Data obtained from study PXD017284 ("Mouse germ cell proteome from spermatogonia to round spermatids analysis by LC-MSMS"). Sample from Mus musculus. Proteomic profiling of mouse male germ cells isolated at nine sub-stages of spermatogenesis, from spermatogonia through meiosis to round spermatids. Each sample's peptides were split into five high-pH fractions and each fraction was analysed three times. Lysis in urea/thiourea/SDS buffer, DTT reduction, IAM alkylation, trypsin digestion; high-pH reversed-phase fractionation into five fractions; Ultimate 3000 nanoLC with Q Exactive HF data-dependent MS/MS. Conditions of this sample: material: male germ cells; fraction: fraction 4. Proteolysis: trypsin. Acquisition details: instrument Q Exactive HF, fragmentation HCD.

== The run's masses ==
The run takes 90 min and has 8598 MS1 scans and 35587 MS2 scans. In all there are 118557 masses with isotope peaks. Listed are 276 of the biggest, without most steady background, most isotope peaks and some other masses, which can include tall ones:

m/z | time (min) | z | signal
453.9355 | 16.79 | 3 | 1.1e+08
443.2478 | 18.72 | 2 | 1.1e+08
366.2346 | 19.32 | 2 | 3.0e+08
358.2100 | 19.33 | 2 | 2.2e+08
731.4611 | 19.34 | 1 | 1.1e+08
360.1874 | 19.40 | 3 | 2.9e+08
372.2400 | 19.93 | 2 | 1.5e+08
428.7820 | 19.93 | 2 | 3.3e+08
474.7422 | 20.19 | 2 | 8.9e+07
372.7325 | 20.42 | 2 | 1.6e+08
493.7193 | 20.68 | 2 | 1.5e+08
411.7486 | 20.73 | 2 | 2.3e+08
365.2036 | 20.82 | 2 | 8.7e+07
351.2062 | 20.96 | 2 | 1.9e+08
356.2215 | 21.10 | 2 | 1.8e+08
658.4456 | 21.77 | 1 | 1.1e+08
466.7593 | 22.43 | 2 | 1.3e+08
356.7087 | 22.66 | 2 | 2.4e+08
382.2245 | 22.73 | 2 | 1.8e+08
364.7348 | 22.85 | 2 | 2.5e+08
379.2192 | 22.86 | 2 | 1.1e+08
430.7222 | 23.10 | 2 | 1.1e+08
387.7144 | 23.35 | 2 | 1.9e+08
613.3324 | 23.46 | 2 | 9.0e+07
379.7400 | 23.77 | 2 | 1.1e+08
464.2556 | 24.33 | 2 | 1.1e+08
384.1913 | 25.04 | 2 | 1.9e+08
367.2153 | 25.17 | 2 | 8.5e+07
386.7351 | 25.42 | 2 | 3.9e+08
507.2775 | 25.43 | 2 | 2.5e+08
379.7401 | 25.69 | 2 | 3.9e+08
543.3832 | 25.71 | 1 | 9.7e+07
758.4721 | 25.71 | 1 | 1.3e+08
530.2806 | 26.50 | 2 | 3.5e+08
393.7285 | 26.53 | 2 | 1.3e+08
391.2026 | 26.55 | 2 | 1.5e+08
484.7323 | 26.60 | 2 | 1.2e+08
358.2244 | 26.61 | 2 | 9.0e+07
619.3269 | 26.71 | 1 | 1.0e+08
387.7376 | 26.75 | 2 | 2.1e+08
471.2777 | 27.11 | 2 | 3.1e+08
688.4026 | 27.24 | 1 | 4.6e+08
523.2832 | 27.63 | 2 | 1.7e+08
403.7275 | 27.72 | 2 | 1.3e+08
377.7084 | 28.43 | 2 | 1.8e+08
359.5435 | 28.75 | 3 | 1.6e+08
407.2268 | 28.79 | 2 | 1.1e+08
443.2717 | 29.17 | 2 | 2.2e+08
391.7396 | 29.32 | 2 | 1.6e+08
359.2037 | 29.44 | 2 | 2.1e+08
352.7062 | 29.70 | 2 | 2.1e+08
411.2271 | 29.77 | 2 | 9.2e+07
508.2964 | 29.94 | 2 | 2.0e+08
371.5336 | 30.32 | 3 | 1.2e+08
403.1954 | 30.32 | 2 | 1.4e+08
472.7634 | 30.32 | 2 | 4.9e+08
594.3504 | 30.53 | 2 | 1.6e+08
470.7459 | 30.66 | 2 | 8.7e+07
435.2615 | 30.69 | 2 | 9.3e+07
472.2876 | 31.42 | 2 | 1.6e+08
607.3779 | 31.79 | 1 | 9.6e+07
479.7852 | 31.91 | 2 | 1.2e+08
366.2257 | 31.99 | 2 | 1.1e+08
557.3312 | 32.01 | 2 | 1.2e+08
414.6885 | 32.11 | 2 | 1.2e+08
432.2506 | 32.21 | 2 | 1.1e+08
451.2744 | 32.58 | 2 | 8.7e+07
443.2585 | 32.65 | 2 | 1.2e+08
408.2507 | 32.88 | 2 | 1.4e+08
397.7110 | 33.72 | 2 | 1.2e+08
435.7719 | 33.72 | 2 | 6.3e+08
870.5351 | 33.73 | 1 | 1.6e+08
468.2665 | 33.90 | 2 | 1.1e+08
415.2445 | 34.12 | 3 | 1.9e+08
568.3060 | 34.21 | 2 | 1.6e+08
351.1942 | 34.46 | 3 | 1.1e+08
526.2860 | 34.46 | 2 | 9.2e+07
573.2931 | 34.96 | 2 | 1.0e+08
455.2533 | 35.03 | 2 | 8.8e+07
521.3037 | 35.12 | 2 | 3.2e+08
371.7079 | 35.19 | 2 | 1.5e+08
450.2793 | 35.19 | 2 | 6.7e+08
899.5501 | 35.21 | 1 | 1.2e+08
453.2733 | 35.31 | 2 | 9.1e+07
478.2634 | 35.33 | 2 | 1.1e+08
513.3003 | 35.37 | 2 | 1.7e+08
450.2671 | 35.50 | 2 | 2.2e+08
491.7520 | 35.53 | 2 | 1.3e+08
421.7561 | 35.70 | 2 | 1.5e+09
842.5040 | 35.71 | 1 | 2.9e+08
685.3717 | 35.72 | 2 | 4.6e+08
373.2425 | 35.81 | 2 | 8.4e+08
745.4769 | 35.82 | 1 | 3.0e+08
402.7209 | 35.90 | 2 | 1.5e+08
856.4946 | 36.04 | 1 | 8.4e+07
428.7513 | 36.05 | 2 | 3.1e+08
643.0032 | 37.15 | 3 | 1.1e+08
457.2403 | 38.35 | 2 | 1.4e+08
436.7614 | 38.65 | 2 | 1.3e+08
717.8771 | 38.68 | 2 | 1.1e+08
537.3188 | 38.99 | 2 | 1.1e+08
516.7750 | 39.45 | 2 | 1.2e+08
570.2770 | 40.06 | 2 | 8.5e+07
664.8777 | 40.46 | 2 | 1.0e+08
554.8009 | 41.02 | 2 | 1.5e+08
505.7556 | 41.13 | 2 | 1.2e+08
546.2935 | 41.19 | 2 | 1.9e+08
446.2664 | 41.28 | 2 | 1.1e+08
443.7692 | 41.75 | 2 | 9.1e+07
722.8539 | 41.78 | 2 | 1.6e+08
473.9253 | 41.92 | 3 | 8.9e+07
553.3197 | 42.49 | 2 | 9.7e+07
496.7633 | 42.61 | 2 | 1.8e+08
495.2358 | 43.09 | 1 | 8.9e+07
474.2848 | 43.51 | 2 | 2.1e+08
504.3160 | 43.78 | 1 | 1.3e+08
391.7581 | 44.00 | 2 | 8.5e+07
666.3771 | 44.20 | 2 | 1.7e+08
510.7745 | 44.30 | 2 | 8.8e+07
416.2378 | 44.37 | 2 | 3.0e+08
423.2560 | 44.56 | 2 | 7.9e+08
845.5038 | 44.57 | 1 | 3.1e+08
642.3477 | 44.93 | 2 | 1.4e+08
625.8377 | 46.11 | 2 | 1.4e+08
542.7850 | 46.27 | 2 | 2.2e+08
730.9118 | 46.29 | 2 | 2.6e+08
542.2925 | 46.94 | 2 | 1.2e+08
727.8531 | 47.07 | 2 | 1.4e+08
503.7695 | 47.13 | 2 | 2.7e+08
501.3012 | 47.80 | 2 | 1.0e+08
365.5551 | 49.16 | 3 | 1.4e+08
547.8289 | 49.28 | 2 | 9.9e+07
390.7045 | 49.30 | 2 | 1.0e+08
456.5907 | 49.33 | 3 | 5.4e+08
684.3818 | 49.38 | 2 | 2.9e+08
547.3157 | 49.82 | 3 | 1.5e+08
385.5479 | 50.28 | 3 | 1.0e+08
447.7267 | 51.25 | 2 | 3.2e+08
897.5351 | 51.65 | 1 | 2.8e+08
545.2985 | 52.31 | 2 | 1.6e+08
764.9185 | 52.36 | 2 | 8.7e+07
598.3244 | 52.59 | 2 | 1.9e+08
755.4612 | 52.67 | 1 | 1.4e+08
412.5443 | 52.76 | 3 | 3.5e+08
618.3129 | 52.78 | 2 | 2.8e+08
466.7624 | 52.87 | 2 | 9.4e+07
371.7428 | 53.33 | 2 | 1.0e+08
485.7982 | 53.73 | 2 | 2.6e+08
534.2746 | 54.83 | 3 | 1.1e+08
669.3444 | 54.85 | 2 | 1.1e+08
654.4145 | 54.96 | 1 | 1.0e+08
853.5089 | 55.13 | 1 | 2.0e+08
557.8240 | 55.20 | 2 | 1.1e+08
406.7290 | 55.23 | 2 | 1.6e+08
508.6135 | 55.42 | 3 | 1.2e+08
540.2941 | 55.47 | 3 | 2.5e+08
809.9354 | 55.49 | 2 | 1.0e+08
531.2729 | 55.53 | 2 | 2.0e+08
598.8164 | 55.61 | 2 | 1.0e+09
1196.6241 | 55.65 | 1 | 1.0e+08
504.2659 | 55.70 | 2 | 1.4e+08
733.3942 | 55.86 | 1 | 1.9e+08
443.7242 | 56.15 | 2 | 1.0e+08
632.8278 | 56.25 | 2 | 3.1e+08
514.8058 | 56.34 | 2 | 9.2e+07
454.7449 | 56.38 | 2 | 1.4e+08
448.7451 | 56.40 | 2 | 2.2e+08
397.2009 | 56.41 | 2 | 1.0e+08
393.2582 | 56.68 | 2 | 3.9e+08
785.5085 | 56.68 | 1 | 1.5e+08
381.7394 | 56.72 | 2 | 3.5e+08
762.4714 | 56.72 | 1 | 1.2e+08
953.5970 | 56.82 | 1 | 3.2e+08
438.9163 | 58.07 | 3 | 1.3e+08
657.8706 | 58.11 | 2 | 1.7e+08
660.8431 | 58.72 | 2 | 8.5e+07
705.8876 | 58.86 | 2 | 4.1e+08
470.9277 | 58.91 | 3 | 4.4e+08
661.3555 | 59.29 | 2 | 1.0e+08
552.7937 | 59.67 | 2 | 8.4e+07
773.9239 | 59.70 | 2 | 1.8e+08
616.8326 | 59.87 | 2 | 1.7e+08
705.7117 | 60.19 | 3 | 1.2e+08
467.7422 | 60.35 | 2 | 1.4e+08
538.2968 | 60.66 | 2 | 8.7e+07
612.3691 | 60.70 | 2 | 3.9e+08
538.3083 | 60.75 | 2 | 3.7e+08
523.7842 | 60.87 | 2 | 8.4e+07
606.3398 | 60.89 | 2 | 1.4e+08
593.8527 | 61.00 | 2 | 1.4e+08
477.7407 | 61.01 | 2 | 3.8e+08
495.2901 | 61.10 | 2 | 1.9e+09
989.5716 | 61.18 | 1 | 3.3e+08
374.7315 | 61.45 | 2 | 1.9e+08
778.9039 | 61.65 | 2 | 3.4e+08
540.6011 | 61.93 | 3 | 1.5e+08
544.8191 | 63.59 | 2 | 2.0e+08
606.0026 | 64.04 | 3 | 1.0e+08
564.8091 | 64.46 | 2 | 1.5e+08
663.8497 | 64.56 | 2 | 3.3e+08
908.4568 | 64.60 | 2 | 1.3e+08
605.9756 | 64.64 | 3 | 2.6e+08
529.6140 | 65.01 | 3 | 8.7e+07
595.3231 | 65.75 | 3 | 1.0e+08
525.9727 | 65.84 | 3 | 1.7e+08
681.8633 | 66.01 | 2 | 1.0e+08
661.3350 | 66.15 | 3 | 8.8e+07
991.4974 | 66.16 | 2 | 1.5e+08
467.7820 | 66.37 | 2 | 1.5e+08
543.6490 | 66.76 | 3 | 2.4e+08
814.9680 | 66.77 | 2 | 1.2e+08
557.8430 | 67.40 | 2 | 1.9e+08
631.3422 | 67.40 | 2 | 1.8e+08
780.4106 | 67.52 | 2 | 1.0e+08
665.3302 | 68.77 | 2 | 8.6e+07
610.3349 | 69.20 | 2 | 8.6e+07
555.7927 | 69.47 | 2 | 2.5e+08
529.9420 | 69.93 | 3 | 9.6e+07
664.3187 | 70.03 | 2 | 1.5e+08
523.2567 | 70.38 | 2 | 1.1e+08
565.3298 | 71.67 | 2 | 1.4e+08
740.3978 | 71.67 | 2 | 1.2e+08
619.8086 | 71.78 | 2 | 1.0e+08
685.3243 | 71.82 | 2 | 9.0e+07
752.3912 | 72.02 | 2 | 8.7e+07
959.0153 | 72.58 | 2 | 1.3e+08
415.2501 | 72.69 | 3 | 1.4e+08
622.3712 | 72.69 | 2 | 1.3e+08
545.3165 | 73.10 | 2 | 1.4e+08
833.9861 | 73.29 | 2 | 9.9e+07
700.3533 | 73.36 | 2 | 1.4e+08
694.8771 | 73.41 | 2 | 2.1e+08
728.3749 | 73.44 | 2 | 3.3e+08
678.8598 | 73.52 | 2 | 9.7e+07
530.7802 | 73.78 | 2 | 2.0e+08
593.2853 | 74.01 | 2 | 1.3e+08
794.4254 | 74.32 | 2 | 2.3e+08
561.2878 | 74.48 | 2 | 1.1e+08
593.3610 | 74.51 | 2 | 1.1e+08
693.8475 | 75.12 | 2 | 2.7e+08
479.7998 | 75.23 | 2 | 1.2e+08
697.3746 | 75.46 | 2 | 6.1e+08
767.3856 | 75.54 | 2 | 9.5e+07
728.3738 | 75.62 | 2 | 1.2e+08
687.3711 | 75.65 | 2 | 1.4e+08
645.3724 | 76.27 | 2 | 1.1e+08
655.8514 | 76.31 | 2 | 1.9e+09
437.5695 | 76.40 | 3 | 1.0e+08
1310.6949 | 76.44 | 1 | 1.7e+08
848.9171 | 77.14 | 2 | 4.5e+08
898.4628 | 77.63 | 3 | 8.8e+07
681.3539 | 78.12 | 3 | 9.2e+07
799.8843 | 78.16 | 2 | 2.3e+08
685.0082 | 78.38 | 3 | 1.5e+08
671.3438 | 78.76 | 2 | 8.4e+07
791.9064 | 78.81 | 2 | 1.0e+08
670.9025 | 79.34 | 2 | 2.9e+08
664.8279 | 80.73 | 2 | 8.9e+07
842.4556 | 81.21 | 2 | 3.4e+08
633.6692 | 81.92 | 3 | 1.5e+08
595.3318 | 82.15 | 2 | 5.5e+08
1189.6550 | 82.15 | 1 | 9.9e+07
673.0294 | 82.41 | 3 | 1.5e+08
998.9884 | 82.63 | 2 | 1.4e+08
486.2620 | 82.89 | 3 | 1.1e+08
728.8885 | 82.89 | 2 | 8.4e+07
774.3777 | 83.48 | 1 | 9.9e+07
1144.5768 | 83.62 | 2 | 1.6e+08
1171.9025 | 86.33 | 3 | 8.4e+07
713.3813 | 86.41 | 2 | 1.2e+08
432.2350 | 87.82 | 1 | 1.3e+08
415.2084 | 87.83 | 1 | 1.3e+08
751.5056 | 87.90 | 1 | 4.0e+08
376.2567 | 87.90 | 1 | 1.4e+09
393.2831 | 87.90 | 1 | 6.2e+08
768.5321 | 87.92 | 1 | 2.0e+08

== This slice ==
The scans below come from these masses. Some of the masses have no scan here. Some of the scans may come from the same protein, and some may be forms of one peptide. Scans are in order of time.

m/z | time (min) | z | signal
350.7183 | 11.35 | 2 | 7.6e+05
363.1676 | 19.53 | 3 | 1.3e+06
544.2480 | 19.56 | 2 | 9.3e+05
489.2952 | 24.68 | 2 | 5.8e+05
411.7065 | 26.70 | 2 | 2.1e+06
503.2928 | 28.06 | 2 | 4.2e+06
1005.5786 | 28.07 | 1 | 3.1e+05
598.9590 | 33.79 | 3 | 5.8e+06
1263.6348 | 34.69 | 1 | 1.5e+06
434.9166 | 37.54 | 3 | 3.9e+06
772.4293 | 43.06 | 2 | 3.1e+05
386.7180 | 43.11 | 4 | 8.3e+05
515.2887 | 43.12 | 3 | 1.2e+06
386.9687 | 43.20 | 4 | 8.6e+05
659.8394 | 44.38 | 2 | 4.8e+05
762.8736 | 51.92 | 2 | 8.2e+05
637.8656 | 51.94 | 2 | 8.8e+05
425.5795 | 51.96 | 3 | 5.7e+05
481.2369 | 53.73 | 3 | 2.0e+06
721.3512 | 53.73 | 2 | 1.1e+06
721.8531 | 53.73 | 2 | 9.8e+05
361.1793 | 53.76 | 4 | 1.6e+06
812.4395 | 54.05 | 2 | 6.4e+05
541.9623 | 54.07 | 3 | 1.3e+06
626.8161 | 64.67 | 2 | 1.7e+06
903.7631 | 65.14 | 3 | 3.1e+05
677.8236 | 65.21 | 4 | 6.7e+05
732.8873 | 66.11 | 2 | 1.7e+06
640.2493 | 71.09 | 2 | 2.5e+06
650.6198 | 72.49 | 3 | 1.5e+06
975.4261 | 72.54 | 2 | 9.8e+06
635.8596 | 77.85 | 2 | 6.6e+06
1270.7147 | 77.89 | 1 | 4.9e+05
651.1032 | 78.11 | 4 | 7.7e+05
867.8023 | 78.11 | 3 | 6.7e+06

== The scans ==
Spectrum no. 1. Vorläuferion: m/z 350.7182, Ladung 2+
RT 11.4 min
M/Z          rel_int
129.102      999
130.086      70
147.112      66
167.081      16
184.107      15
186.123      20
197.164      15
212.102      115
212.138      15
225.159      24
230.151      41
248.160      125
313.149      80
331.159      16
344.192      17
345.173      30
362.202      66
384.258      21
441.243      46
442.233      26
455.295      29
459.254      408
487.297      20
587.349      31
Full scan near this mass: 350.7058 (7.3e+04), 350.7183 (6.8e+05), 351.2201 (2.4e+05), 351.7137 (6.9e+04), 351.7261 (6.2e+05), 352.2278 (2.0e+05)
Explained peaks: [(147.11, "y1+ +K"), (362.20, "y4+ +AGS"), (459.25, "y5+ +P"), (129.10, "y1-H2O+"), (130.09, "y1-NH3+"), (344.19, "y4-H2O+"), (345.17, "y4-NH3+"), (441.24, "y5-H2O+"), (442.23, "y5-NH3+"), (225.16, "b2-NH3+"), (313.15, "internal PAGS")]
Peptide call: KLPAGSK
Certainty: fair

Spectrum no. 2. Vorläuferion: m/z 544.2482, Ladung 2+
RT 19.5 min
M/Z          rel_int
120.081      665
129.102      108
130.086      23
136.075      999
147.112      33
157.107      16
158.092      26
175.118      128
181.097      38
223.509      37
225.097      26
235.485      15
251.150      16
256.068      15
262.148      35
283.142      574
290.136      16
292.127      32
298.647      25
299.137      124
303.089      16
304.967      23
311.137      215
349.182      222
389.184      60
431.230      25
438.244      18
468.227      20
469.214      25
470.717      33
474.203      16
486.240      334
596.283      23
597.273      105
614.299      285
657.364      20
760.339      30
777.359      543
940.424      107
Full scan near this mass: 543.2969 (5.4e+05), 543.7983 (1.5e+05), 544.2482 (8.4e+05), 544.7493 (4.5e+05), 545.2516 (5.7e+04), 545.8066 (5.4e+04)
Explained peaks: [(175.12, "y1+ +R"), (262.15, "y2+ +S"), (349.18, "y3+ +S"), (486.24, "y4+ +H"), (614.30, "y5+ +Q"), (777.36, "y6+ +Y"), (389.18, "y6++"), (940.42, "y7+ +Y"), (470.72, "y7++"), (311.14, "b2+ +FY"), (474.20, "b3+ +Y"), (157.11, "y1-H2O+"), (158.09, "y1-NH3+"), (468.23, "y4-H2O+"), (469.21, "y4-NH3+"), (596.28, "y5-H2O+"), (597.27, "y5-NH3+"), (298.65, "y5-H2O++"), (299.14, "y5-NH3++"), (760.34, "y6-NH3+"), (283.14, "a2+"), (225.10, "internal HS"), (292.13, "internal YQ"), (120.08, "imm(F)"), (136.08, "imm(Y)")]
Peptide call: FYYQHSSR
Certainty: firm

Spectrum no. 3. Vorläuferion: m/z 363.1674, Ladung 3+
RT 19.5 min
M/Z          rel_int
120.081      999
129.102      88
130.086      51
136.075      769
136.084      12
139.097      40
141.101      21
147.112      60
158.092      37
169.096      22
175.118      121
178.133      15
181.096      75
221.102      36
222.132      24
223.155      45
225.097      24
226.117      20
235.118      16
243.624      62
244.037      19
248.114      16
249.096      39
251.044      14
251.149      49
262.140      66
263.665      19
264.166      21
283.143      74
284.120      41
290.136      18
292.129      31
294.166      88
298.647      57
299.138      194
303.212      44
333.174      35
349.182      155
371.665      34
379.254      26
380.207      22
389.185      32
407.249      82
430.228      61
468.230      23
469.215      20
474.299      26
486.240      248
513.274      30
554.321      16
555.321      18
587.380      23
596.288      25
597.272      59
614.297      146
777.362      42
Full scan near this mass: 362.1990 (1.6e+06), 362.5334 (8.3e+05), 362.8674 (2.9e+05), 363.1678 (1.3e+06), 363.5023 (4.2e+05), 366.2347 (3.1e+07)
Same neutral mass as scan 2, at another charge and at about the same time. The peaks in common include that scan's y1+, y3+, y4+, y5+, y6+ and y6++.
Explained peaks: [(175.12, "y1+ +R"), (349.18, "y3+ +SS"), (486.24, "y4+ +H"), (243.62, "y4++"), (614.30, "y5+ +Q"), (777.36, "y6+ +Y"), (389.19, "y6++"), (158.09, "y1-NH3+"), (468.23, "y4-H2O+"), (469.22, "y4-NH3+"), (596.29, "y5-H2O+"), (597.27, "y5-NH3+"), (298.65, "y5-H2O++"), (299.14, "y5-NH3++"), (283.14, "a2+"), (225.10, "internal HS"), (292.13, "internal YQ"), (120.08, "imm(F)"), (136.08, "imm(Y)")]
Peptide call: FYYQHSSR
Certainty: firm

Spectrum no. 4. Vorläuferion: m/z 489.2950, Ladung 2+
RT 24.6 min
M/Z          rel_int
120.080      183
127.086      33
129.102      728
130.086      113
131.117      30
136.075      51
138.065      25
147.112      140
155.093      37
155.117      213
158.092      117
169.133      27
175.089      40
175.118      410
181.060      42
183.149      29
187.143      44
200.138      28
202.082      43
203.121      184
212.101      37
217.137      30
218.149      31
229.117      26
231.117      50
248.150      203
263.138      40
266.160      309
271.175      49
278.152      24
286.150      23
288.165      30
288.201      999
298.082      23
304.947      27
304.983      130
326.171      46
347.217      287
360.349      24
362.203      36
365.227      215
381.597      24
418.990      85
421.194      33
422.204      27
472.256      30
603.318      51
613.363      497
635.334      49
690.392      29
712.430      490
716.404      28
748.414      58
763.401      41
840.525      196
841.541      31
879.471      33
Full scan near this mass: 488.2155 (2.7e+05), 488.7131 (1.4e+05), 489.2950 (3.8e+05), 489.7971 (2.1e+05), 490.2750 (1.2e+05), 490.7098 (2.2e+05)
Explained peaks: [(175.12, "y1+ +R"), (288.20, "y2+ +L"), (613.36, "y5+ +PLD"), (712.43, "y6+ +V"), (840.53, "y7+ +K"), (266.16, "b2+ +HK"), (365.23, "b3+ +V"), (690.39, "b6+ +PLD"), (158.09, "y1-NH3+"), (271.18, "y2-NH3+"), (248.15, "b2-H2O+"), (347.22, "b3-H2O+"), (229.12, "internal LD"), (326.17, "internal PLD")]
Peptide call: HKVPLDLR
Certainty: firm

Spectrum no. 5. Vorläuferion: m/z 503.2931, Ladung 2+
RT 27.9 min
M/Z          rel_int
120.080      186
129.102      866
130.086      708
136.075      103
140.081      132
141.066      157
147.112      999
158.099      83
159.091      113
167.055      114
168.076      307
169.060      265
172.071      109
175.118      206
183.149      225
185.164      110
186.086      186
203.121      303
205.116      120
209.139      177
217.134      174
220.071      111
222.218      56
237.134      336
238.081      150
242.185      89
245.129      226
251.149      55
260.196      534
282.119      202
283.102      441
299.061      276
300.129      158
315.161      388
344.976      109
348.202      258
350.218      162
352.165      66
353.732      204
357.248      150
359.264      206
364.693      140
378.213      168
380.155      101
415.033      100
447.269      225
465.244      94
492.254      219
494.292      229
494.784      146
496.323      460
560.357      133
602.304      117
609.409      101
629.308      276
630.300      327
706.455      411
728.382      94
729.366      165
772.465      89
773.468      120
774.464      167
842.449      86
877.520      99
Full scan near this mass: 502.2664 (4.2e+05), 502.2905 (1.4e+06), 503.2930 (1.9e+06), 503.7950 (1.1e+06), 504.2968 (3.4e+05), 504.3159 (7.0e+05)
Explained peaks: [(147.11, "y1+ +K"), (260.20, "y2+ +L"), (359.26, "y3+ +V"), (496.32, "y4+ +H"), (609.41, "y5+ +I"), (706.46, "y6+ +P"), (353.73, "y6++"), (877.52, "y8+ +GN"), (186.09, "b2+ +QG"), (300.13, "b3+ +N"), (129.10, "y1-H2O+"), (130.09, "y1-NH3+"), (242.19, "y2-H2O+"), (168.08, "b2-H2O+"), (169.06, "b2-NH3+"), (282.12, "b3-H2O+"), (283.10, "b3-NH3+"), (380.16, "b4-NH3+"), (492.25, "b5-H2O+"), (629.31, "b6-H2O+"), (630.30, "b6-NH3+"), (315.16, "b6-H2O++"), (728.38, "b7-H2O+"), (729.37, "b7-NH3+"), (364.69, "b7-H2O++"), (842.45, "b8-NH3+"), (494.29, "prec-H2O++"), (494.78, "prec-NH3++"), (172.07, "internal GN"), (209.14, "internal HV-CO"), (237.13, "internal HV"), (251.15, "internal IH"), (348.20, "internal PIH"), (350.22, "internal IHV"), (447.27, "internal PIHV"), (560.36, "internal PIHVL")]
Peptide call: QGNPIHVLK
Certainty: firm

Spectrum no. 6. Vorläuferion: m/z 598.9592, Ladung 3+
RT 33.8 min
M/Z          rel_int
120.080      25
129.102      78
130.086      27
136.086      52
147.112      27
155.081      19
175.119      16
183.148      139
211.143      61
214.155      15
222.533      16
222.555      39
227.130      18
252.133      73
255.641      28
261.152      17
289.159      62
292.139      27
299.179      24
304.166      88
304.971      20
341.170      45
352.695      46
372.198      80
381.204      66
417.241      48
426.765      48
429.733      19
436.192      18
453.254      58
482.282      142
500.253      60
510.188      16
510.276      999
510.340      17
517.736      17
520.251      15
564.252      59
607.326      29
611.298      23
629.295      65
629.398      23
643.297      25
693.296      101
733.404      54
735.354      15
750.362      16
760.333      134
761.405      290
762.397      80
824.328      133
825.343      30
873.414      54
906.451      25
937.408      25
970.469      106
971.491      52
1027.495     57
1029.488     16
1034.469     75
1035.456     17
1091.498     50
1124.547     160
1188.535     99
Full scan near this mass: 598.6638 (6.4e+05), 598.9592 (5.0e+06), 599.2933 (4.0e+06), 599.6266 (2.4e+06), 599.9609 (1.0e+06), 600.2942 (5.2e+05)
Explained peaks: no ion series assigned
Peptide call: unassigned

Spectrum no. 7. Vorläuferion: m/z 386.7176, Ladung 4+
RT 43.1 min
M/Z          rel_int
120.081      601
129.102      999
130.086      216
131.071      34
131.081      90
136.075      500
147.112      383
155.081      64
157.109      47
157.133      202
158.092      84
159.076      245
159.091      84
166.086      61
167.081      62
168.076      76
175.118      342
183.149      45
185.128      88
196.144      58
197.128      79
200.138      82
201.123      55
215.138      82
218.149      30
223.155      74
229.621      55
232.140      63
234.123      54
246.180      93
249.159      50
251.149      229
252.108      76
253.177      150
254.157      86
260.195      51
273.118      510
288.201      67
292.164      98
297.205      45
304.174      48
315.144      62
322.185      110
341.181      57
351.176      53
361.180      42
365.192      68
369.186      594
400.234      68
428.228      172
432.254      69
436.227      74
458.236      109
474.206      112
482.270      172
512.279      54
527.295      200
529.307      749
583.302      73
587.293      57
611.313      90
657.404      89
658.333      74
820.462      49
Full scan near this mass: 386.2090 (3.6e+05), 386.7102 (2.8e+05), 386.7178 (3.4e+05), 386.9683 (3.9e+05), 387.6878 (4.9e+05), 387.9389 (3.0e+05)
Explained peaks: [(175.12, "y1+ +R"), (432.25, "y4+ +GLS"), (529.31, "y5+ +P"), (657.40, "y6+ +K"), (820.46, "y7+ +Y"), (254.16, "b2+ +RP"), (369.19, "b3+ +D"), (482.27, "b4+ +L"), (611.31, "b5+ +E"), (157.11, "y1-H2O+"), (158.09, "y1-NH3+"), (512.28, "y5-NH3+"), (351.18, "b3-H2O+"), (136.08, "imm(Y)")]
Peptide call: RPDLEIYKPGLSR
Certainty: firm

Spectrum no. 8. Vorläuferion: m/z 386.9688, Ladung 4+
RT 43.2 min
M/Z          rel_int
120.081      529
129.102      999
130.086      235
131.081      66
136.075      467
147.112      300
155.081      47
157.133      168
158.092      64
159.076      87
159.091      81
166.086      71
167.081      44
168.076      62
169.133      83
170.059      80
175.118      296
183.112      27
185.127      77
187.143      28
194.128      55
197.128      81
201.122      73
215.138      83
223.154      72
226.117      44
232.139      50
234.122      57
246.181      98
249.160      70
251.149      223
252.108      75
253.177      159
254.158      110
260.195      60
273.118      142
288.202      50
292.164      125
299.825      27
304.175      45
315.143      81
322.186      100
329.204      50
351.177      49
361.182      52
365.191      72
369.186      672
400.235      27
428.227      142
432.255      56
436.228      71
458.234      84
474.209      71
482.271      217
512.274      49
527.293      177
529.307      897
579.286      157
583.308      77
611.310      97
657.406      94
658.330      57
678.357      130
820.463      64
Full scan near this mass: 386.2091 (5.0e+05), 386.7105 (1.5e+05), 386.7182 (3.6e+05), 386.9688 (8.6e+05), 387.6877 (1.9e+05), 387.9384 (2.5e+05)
Explained peaks: [(175.12, "y1+ +R"), (432.26, "y4+ +GLS"), (529.31, "y5+ +P"), (657.41, "y6+ +K"), (329.20, "y6++"), (820.46, "y7+ +Y"), (254.16, "b2+ +RP"), (369.19, "b3+ +D"), (482.27, "b4+ +L"), (611.31, "b5+ +E"), (158.09, "y1-NH3+"), (351.18, "b3-H2O+"), (136.08, "imm(Y)")]
Peptide call: RPDLEIYKPGLSR with an M+1 precursor
Certainty: firm

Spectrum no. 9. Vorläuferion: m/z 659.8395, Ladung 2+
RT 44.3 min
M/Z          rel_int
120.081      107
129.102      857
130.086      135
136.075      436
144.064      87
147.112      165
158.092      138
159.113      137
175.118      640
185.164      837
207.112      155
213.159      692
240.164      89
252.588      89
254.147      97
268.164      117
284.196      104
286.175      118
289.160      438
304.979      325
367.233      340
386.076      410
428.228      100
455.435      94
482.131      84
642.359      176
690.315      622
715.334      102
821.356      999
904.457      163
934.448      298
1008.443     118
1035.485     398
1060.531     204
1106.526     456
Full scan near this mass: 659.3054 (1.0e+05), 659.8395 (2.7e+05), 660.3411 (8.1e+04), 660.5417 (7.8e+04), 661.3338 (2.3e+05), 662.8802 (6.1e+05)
Explained peaks: [(175.12, "y1+ +R"), (289.16, "y2+ +N"), (690.32, "y6+"), (821.36, "y7+ +M"), (1035.49, "y9+ +TI"), (1106.53, "y10+ +A"), (213.16, "b2+ +VL"), (284.20, "b3+ +A"), (158.09, "y1-NH3+"), (367.23, "b4-H2O+"), (185.16, "a2+"), (268.16, "internal LAT-H2O"), (286.18, "internal LAT")]
Peptide call: VLATIMGQTDNR
Certainty: firm

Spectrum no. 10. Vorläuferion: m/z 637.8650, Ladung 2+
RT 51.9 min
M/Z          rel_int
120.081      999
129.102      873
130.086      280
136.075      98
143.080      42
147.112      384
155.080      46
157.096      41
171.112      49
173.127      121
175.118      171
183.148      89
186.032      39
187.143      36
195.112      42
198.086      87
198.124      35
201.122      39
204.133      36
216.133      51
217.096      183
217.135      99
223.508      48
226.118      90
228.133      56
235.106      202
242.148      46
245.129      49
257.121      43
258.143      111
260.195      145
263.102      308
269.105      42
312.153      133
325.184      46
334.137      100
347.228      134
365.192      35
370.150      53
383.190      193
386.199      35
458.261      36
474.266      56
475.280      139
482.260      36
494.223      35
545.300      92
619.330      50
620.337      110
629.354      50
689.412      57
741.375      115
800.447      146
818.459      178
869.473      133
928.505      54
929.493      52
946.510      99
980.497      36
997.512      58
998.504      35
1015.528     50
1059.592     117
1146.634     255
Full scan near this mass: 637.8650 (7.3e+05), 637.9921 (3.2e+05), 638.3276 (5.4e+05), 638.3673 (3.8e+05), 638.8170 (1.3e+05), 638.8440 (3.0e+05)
Explained peaks: [(147.11, "y1+ +K"), (260.20, "y2+ +L"), (347.23, "y3+ +S"), (475.28, "y4+ +Q"), (689.41, "y6+ +TI"), (818.46, "y7+ +E"), (946.51, "y8+ +Q"), (1059.59, "y9+ +L"), (1146.63, "y10+ +S"), (216.13, "b2+ +KS"), (800.45, "b7+"), (928.51, "b8+ +Q"), (1015.53, "b9+ +S"), (129.10, "y1-H2O+"), (130.09, "y1-NH3+"), (458.26, "y4-NH3+"), (929.49, "y8-NH3+"), (198.12, "b2-H2O+"), (997.51, "b9-H2O+"), (998.50, "b9-NH3+"), (629.35, "prec-NH3++")]
Peptide call: KSLQETIQSLK
Certainty: firm

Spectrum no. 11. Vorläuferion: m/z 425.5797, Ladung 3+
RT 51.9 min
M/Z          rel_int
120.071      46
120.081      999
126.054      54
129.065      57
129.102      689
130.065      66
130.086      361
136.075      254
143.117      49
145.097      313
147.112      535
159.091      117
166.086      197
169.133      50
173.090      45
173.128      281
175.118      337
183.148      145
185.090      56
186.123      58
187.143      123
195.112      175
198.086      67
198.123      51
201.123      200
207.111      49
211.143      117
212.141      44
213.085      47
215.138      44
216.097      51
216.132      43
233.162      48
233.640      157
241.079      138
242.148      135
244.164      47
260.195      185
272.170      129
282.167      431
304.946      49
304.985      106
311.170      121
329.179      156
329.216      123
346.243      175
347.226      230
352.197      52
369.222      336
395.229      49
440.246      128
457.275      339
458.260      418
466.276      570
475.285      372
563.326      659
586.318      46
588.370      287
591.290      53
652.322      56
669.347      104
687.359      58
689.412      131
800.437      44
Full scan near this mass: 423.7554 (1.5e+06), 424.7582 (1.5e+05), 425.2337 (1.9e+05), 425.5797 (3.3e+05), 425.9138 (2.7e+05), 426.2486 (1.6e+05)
The same neutral mass as scan 10, in a different charge state and at about the same time. The peaks in common include that scan's b2+, b7+, y1+, y2+, y3+, y4+ and y6+.
Explained peaks: [(147.11, "y1+ +K"), (260.20, "y2+ +L"), (347.23, "y3+ +S"), (475.29, "y4+ +Q"), (588.37, "y5+ +I"), (689.41, "y6+ +T"), (216.13, "b2+ +KS"), (329.22, "b3+ +L"), (457.28, "b4+ +Q"), (586.32, "b5+ +E"), (687.36, "b6+ +T"), (800.44, "b7+ +I"), (129.10, "y1-H2O+"), (130.09, "y1-NH3+"), (458.26, "y4-NH3+"), (198.12, "b2-H2O+"), (440.25, "b4-NH3+"), (669.35, "b6-H2O+"), (311.17, "internal SLQ-H2O"), (329.18, "internal SLQ")]
Peptide call: KSLQETIQSLK
Certainty: firm

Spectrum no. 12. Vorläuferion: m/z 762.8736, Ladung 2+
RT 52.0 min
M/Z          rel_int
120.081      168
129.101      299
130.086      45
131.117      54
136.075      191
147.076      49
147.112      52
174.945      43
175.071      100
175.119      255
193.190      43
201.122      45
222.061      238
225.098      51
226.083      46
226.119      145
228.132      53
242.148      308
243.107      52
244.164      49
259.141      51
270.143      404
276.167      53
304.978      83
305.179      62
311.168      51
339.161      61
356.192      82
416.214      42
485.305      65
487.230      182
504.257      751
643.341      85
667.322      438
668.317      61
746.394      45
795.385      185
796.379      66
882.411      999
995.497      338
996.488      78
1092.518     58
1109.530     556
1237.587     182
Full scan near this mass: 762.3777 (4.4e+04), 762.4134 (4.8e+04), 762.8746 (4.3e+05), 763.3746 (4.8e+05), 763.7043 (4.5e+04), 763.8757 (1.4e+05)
Explained peaks: [(175.12, "y1+ +R"), (276.17, "y2+ +T"), (504.26, "y4+ +PM"), (667.32, "y5+ +Y"), (795.39, "y6+ +Q"), (882.41, "y7+ +S"), (995.50, "y8+ +L"), (1109.53, "y9+ +N"), (1237.59, "y10+ +Q"), (175.07, "b2+ +SS"), (416.21, "b4+ +LQ"), (643.34, "b6+ +NL"), (259.14, "y2-NH3+"), (487.23, "y4-NH3+"), (1092.52, "y9-NH3+"), (270.14, "b3-H2O+"), (147.08, "a2+"), (201.12, "internal SL"), (242.15, "internal LQ"), (243.11, "internal QN"), (356.19, "internal LQN"), (136.08, "imm(Y)")]
Peptide call: SSLQNLSQYPMTR
Certainty: firm

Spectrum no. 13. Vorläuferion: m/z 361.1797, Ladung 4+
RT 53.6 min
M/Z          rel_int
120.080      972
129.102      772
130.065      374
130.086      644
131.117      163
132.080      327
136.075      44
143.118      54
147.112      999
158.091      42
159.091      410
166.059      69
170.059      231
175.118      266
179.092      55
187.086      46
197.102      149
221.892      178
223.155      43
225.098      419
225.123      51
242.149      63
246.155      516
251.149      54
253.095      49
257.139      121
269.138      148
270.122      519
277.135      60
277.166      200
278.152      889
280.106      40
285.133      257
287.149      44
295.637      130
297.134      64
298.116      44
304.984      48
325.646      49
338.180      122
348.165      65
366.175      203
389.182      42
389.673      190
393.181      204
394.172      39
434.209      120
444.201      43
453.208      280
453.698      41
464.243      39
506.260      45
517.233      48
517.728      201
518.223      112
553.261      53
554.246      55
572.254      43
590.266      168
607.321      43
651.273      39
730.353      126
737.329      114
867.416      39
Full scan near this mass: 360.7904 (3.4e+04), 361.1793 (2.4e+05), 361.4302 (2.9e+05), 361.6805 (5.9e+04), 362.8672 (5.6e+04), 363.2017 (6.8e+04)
Explained peaks: [(147.11, "y1+ +K"), (278.15, "y2+ +M"), (393.18, "y3+ +D"), (506.26, "y4+ +L"), (730.35, "y6+ +SH"), (867.42, "y7+ +H"), (434.21, "y7++"), (242.15, "b2+ +LQ"), (129.10, "y1-H2O+"), (130.09, "y1-NH3+"), (225.12, "b2-NH3+"), (348.17, "b5-NH3++"), (338.18, "internal SHL"), (366.18, "internal HLD"), (453.21, "internal SHLD"), (120.08, "imm(F)"), (159.09, "imm(W)")]
Peptide call: LQWFHSHLDMK
Certainty: firm

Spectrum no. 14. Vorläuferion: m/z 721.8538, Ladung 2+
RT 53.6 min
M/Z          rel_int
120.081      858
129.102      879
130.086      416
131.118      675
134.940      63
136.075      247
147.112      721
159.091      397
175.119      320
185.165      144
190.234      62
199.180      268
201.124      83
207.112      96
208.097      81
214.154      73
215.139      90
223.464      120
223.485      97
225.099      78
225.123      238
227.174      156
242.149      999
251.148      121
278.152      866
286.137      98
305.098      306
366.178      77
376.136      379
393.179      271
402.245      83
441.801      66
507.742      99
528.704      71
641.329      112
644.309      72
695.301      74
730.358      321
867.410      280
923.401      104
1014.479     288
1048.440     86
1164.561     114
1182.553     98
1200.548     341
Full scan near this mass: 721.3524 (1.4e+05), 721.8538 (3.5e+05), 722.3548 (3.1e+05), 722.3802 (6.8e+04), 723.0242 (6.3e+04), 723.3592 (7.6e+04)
Explained peaks: [(147.11, "y1+ +K"), (278.15, "y2+ +M"), (393.18, "y3+ +D"), (730.36, "y6+ +SHL"), (867.41, "y7+ +H"), (1014.48, "y8+ +F"), (507.74, "y8++"), (1200.55, "y9+ +W"), (242.15, "b2+ +LQ"), (1164.56, "b9+"), (129.10, "y1-H2O+"), (130.09, "y1-NH3+"), (1182.55, "y9-H2O+"), (225.12, "b2-NH3+"), (214.15, "a2+"), (225.10, "internal HS"), (251.15, "internal HL"), (366.18, "internal HLD"), (120.08, "imm(F)"), (159.09, "imm(W)")]
Peptide call: LQWFHSHLDMK with an M+1 precursor
Certainty: firm

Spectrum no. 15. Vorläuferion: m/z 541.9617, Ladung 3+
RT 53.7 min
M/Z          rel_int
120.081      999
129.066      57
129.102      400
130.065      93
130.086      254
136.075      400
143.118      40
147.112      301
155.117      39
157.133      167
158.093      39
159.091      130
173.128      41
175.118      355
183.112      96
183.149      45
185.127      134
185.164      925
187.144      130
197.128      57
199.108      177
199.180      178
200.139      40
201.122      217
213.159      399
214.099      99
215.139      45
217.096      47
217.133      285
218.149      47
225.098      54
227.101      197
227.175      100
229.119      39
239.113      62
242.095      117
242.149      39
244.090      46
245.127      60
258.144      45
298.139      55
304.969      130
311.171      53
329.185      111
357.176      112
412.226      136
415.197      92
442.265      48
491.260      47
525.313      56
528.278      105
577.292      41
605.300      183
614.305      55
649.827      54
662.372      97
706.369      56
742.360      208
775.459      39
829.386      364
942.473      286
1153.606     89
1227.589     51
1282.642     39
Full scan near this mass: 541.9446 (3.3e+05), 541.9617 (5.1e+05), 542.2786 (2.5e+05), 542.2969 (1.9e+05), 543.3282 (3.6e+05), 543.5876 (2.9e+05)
Explained peaks: [(175.12, "y1+ +R"), (491.26, "y4+ +TQS"), (605.30, "y5+ +N"), (742.36, "y6+ +H"), (829.39, "y7+ +S"), (415.20, "y7++"), (942.47, "y8+ +L"), (528.28, "y9++ +L"), (1227.59, "y11+ +GN(+0.98)"), (614.31, "y11++"), (649.83, "y12++ +A"), (706.37, "y13++ +L"), (213.16, "b2+ +VI"), (158.09, "y1-NH3+"), (245.13, "y2-NH3+"), (577.29, "y10-NH3++"), (185.16, "a2+"), (242.15, "internal LAG"), (244.09, "internal AGN(+0.98)"), (357.18, "internal LAGN(+0.98)")]
Peptide call: VILAGN(+0.98)LLSHNTQSR
Certainty: firm

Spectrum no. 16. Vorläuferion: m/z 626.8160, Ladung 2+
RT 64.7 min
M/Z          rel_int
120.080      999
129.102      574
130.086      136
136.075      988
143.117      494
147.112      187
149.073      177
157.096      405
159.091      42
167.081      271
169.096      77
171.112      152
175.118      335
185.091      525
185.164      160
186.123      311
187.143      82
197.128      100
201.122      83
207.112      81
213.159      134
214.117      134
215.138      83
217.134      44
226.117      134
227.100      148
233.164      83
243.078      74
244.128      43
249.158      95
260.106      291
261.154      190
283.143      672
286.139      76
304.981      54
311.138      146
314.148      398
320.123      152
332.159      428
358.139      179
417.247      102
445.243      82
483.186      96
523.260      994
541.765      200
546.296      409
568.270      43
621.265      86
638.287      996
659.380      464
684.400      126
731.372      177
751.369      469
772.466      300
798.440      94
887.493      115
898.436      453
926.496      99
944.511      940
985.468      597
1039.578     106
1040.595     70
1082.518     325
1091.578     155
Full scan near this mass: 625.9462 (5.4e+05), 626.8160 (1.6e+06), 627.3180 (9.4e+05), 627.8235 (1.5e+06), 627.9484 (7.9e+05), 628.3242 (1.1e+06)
Explained peaks: [(175.12, "y1+ +R"), (523.26, "y4+ +SFN"), (638.29, "y5+ +N(+0.98)"), (751.37, "y6+ +L"), (898.44, "y7+ +F"), (985.47, "y8+ +S"), (1082.52, "y9+ +P"), (541.77, "y9++"), (171.11, "b2+ +AV"), (621.27, "y5-NH3+"), (311.14, "y5-NH3++"), (143.12, "a2+"), (314.15, "internal PSF-H2O"), (332.16, "internal PSF"), (445.24, "internal PSFL"), (120.08, "imm(F)")]
Peptide call: AVPSFLN(+0.98)SFNR
Certainty: good

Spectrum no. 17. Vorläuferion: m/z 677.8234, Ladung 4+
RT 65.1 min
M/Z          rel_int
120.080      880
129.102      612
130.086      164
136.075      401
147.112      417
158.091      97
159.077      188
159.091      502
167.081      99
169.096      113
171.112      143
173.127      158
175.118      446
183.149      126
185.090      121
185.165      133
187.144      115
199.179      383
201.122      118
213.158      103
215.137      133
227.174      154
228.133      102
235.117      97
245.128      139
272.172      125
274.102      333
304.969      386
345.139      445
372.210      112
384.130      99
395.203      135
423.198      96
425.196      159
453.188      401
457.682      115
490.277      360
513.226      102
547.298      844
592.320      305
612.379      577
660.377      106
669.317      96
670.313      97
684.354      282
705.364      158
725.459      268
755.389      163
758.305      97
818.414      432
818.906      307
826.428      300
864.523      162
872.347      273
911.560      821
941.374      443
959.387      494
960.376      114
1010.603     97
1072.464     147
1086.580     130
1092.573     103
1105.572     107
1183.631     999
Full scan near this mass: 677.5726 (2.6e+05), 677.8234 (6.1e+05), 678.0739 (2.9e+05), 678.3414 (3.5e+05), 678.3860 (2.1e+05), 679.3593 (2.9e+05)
Explained peaks: [(175.12, "y1+ +R"), (490.28, "y4+ +PAF"), (547.30, "y5+ +G"), (684.35, "y6+ +H"), (755.39, "y7+ +A"), (826.43, "y8+ +A"), (1086.58, "y10+ +FL"), (1183.63, "y11+ +P"), (592.32, "y11++"), (818.41, "y15++"), (171.11, "b2+ +LG"), (423.20, "b4+ +DH"), (758.31, "b7+ +GYD"), (872.35, "b8+ +N"), (959.39, "b9+ +S"), (1072.46, "b10+ +L"), (158.09, "y1-NH3+"), (941.37, "b9-H2O+"), (395.20, "a4+"), (167.08, "internal PS-H2O"), (169.10, "internal PA"), (173.13, "internal SL-CO"), (185.09, "internal PS"), (201.12, "internal SL"), (235.12, "internal HP"), (245.13, "internal PF"), (453.19, "internal PSMH"), (513.23, "internal MHPF"), (120.08, "imm(F)"), (136.08, "imm(Y)")]
Peptide call: LGDHGYDNSLPSMHPFLAAHGPAFR with an M+1 precursor
Certainty: firm

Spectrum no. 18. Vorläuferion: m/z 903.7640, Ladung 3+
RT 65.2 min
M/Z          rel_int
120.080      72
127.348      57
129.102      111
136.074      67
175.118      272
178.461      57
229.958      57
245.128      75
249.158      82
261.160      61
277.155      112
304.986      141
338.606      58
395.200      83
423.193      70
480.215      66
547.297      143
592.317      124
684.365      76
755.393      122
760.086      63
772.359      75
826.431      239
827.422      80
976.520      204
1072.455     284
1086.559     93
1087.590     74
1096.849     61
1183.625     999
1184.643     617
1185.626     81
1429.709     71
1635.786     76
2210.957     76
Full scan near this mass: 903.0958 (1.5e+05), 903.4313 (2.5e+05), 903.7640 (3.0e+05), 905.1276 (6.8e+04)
Explained peaks: [(175.12, "y1+ +R"), (547.30, "y5+"), (684.37, "y6+ +H"), (755.39, "y7+ +A"), (826.43, "y8+ +A"), (1086.56, "y10+ +FL"), (1183.63, "y11+ +P"), (592.32, "y11++"), (1635.79, "y15+"), (423.19, "b4+"), (480.22, "b5+ +G"), (1072.46, "b10+"), (395.20, "a4+"), (245.13, "internal PF"), (261.16, "internal FL"), (120.08, "imm(F)"), (136.07, "imm(Y)")]
Peptide call: LGDHGYDNSLPSMHPFLAAHGPAFR with an M+2 precursor
Certainty: good

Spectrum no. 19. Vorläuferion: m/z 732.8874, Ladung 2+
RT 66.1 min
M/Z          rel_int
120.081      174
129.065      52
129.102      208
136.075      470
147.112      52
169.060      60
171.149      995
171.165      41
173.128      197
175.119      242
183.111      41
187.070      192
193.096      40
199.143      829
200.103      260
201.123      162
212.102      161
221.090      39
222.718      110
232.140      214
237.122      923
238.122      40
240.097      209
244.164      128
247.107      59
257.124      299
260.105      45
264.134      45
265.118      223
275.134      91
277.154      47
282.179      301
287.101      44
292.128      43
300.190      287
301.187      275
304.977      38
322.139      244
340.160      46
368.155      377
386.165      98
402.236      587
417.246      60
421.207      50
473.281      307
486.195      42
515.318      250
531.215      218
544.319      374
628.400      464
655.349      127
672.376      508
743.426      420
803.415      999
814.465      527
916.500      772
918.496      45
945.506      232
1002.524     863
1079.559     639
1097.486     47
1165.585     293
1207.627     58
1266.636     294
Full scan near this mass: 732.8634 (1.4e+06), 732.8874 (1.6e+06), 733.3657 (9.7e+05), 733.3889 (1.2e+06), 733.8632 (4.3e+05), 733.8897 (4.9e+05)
Explained peaks: [(147.11, "y1+ +K"), (244.16, "y2+ +P"), (301.19, "y3+ +G"), (402.24, "y4+ +T"), (515.32, "y5+ +L"), (628.40, "y6+ +L"), (743.43, "y7+ +N(+0.98)"), (814.47, "y8+ +A"), (945.51, "y9+ +M"), (1002.52, "y10+ +G"), (1165.59, "y11+ +Y"), (1266.64, "y12+ +T"), (199.14, "b2+ +VV"), (300.19, "b3+ +T"), (129.10, "y1-H2O+"), (282.18, "b3-H2O+"), (171.15, "a2+"), (173.13, "internal VT-CO"), (183.11, "internal VT-H2O"), (187.07, "internal AN(+0.98)"), (193.10, "internal YG-CO"), (201.12, "internal VT"), (221.09, "internal YG"), (237.12, "internal TY-CO"), (247.11, "internal TY-H2O"), (260.11, "internal GMA"), (265.12, "internal TY"), (322.14, "internal TYG"), (421.21, "internal VTYG"), (136.08, "imm(Y)")]
Peptide call: VVTYGMAN(+0.98)LLTGPK
Certainty: firm

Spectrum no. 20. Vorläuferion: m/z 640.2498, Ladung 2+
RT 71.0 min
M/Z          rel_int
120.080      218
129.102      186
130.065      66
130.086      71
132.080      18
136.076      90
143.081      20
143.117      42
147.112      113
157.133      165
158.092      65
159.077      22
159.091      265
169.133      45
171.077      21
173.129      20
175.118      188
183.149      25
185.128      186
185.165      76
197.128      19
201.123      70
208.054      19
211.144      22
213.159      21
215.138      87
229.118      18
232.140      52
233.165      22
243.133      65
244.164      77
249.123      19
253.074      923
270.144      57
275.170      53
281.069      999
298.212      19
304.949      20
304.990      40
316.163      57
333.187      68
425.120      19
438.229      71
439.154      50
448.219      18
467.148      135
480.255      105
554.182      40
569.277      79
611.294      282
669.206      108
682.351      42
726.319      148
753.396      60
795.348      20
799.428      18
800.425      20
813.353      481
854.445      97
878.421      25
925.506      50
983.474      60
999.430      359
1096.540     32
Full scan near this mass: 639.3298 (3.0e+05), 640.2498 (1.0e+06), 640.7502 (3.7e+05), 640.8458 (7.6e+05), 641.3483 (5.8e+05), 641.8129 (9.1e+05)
Explained peaks: [(175.12, "y1+ +R"), (232.14, "y2+ +G"), (333.19, "y3+ +T"), (480.26, "y4+ +F"), (611.29, "y5+ +M"), (726.32, "y6+ +D"), (813.35, "y7+ +S"), (999.43, "y8+ +W"), (281.07, "b2+ +C(+39.99)H"), (467.15, "b3+ +W"), (554.18, "b4+ +S"), (669.21, "b5+ +D"), (158.09, "y1-NH3+"), (316.16, "y3-NH3+"), (795.35, "y7-H2O+"), (253.07, "a2+"), (439.15, "a3+"), (159.08, "internal TG"), (249.12, "internal FT"), (120.08, "imm(F)"), (159.09, "imm(W)")]
Peptide call: C(+39.99)HWSDMFTGR
Certainty: fair

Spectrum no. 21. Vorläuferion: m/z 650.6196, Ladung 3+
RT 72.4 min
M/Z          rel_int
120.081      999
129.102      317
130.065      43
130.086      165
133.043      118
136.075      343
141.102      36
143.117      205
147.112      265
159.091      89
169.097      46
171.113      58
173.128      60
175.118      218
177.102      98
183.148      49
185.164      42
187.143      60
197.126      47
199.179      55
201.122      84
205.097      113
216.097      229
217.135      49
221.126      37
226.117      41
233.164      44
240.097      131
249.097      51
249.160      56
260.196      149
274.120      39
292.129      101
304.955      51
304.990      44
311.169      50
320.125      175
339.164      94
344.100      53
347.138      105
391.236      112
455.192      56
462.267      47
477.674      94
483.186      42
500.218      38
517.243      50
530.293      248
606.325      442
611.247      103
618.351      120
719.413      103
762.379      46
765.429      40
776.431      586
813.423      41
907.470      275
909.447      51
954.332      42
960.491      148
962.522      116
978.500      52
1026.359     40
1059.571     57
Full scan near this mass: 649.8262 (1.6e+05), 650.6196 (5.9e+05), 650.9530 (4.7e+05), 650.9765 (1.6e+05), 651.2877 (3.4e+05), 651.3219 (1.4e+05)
Explained peaks: [(147.11, "y1+ +K"), (260.20, "y2+ +L"), (391.24, "y3+ +M"), (606.33, "y5+ +SQ"), (719.41, "y6+ +I"), (776.43, "y7+ +G"), (907.47, "y8+ +M"), (978.50, "y9+ +A"), (205.10, "b2+ +FG"), (320.13, "b3+ +D"), (483.19, "b4+ +Y"), (611.25, "b5+ +Q"), (129.10, "y1-H2O+"), (130.09, "y1-NH3+"), (960.49, "y9-H2O+"), (954.33, "b8-H2O+"), (1026.36, "b9-NH3+"), (177.10, "a2+"), (292.13, "a3+"), (455.19, "a4+"), (143.12, "internal GI-CO"), (171.11, "internal GI"), (173.13, "internal IS-CO"), (201.12, "internal IS"), (216.10, "internal SQ"), (347.14, "internal SQM"), (120.08, "imm(F)"), (133.04, "imm(C(cam))"), (136.08, "imm(Y)")]
Peptide call: FGDYQC(+57.02)NSAMGISQMLK
Certainty: firm

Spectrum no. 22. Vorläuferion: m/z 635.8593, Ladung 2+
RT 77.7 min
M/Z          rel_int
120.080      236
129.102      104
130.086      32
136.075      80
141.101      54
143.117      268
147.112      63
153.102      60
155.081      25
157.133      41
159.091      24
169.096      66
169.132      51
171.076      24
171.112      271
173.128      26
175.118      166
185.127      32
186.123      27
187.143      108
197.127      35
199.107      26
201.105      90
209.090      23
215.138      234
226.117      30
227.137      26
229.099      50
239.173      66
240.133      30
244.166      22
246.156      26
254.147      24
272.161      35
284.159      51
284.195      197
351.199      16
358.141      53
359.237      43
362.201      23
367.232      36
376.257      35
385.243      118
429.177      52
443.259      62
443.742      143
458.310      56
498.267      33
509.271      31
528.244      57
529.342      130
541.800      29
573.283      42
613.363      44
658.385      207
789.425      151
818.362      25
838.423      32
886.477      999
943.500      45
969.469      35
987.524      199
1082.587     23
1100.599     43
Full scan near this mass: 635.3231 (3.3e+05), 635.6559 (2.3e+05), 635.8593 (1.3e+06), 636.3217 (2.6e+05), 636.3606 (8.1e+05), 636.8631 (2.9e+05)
Explained peaks: [(175.12, "y1+ +R"), (246.16, "y2+ +A"), (359.24, "y3+ +I"), (458.31, "y4+ +V"), (529.34, "y5+ +A"), (658.39, "y6+ +E"), (789.43, "y7+ +M"), (886.48, "y8+ +P"), (443.74, "y8++"), (987.52, "y9+ +T"), (1100.60, "y10+ +L"), (171.11, "b2+ +GL"), (284.20, "b3+ +L"), (385.24, "b4+ +T"), (1082.59, "y10-H2O+"), (541.80, "y10-H2O++"), (153.10, "b2-H2O+"), (367.23, "b4-H2O+"), (143.12, "a2+"), (157.13, "internal IA-CO"), (185.13, "internal IA"), (187.14, "internal LT-CO"), (197.13, "internal LT-H2O"), (199.11, "internal TP"), (201.11, "internal PM-CO"), (215.14, "internal LT"), (229.10, "internal PM"), (358.14, "internal PME"), (429.18, "internal PMEA"), (528.24, "internal PMEAV")]
Peptide call: GLLTPMEAVIAR
Certainty: firm

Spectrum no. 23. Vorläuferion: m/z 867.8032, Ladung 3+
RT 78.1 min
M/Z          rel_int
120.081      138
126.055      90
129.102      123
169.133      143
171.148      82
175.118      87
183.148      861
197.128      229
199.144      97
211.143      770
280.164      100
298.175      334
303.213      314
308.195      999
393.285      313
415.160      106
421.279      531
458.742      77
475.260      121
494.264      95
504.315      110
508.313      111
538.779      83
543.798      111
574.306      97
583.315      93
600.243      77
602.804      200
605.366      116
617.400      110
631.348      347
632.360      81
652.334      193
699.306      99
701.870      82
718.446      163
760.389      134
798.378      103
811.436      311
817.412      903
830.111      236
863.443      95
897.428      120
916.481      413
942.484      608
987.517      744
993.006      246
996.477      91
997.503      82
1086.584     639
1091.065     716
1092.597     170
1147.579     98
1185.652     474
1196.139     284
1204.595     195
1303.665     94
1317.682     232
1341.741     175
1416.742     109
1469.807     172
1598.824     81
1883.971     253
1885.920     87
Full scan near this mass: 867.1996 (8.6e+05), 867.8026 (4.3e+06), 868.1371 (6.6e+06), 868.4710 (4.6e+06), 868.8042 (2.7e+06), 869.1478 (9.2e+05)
Explained peaks: [(303.21, "y2+ +RK"), (475.26, "y4+ +GD"), (631.35, "y6+ +GV"), (760.39, "y7+ +E"), (817.41, "y8+ +G"), (916.48, "y9+ +V"), (458.74, "y9++"), (987.52, "y10+ +A"), (494.26, "y10++"), (1086.58, "y11+ +V"), (543.80, "y11++"), (1185.65, "y12+ +V"), (1341.74, "y14+ +GV"), (1469.81, "y16+ +GA"), (1883.97, "y20+"), (942.48, "y20++"), (993.01, "y21++ +T"), (1091.07, "y23++ +PV"), (1196.14, "y25++ +PL"), (830.11, "y26+++ +P"), (211.14, "b2+ +LP"), (308.20, "b3+ +P"), (421.28, "b4+ +L"), (617.40, "b6+ +PV"), (718.45, "b7+ +T"), (1317.68, "b14+"), (1416.74, "b15+ +V"), (129.10, "y1-H2O+"), (183.15, "a2+"), (393.29, "a4+"), (169.13, "internal PV-CO"), (171.15, "internal VV-CO"), (197.13, "internal PV"), (199.14, "internal VV"), (280.16, "internal PVT-H2O"), (298.18, "internal PVT"), (415.16, "internal PGME"), (504.32, "internal PPLPV"), (508.31, "internal PLPVT"), (605.37, "internal PPLPVT")]
Peptide call: LPPLPVTPGMEGAGVVVAVGEGVGDRK
Certainty: firm

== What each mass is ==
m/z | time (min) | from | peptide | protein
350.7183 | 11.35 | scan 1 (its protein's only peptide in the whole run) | KLPAGSK (uncertain) | Sinhcaf, if the peptide is right (rests on one peptide)
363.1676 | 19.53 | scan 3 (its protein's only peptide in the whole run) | FYYQHSSR | Enpp4 (rests on one peptide)
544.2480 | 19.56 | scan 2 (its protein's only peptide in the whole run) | FYYQHSSR | Enpp4 (rests on one peptide)
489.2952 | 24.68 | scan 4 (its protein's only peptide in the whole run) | HKVPLDLR | Hyal2 (rests on one peptide)
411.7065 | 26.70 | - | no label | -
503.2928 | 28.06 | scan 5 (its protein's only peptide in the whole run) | QGNPIHVLK | Aamp (rests on one peptide)
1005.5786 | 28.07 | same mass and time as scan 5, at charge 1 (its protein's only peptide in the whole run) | QGNPIHVLK | Aamp (rests on one peptide)
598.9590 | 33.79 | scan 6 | no label | -
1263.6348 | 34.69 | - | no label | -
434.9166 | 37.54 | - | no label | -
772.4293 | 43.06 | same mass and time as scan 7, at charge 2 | RPDLEIYKPGLSR | Smg6
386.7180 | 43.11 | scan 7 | RPDLEIYKPGLSR | Smg6
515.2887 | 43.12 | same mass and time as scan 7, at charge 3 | RPDLEIYKPGLSR | Smg6
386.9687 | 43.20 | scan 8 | RPDLEIYKPGLSR with an M+1 precursor | Smg6
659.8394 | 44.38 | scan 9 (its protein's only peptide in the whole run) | VLATIMGQTDNR | Sbno2 (rests on one peptide)
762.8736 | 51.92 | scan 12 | SSLQNLSQYPMTR | Itprid2
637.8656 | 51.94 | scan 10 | KSLQETIQSLK | Tmem214
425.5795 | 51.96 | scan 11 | KSLQETIQSLK | Tmem214
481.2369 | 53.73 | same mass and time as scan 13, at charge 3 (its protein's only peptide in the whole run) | LQWFHSHLDMK | Tma16 (rests on one peptide)
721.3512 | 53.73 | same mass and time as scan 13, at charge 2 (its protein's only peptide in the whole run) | LQWFHSHLDMK | Tma16 (rests on one peptide)
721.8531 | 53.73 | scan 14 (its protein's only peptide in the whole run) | LQWFHSHLDMK with an M+1 precursor | Tma16 (rests on one peptide)
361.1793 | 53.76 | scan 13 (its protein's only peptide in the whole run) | LQWFHSHLDMK | Tma16 (rests on one peptide)
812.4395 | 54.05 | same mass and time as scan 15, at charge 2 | VILAGN(+0.98)LLSHNTQSR | Pold2
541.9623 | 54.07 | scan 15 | VILAGN(+0.98)LLSHNTQSR | Pold2
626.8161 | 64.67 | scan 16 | AVPSFLN(+0.98)SFNR | Urb2
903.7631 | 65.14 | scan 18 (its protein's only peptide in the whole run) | LGDHGYDNSLPSMHPFLAAHGPAFR with an M+2 precursor | Enpp4 (rests on one peptide)
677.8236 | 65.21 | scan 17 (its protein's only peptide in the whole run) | LGDHGYDNSLPSMHPFLAAHGPAFR with an M+1 precursor | Enpp4 (rests on one peptide)
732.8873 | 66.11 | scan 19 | VVTYGMAN(+0.98)LLTGPK | Vat1
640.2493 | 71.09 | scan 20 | C(+39.99)HWSDMFTGR (uncertain) | Rangap1, if the peptide is right
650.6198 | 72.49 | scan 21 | FGDYQC(+57.02)NSAMGISQMLK | Rars1
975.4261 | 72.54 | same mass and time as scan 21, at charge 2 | FGDYQC(+57.02)NSAMGISQMLK | Rars1
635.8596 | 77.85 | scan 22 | GLLTPMEAVIAR | Urb2
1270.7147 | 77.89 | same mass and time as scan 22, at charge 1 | GLLTPMEAVIAR | Urb2
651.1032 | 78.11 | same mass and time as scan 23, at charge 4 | LPPLPVTPGMEGAGVVVAVGEGVGDRK | Vat1
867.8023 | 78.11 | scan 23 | LPPLPVTPGMEGAGVVVAVGEGVGDRK | Vat1

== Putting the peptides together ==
- Scans 2, 3, 17 and 18: 2 peptides of Bis(5'-adenosyl)-triphosphatase enpp4 (Enpp4, Q8BTJ4). These scans cover residues 306-313 and 336-360 of its 456 residues.
- Scans 16 and 22: 2 peptides of URB2 ribosome biogenesis 2 homolog (S. cerevisiae) (Urb2, E9Q7L1). These scans cover residues 273-284 and 1388-1398 of its 1524 residues.
- Scans 19 and 23: 2 peptides of Synaptic vesicle membrane protein VAT-1 homolog (Vat1, Q62465). These scans cover residues 116-142 and 295-308 of its 406 residues.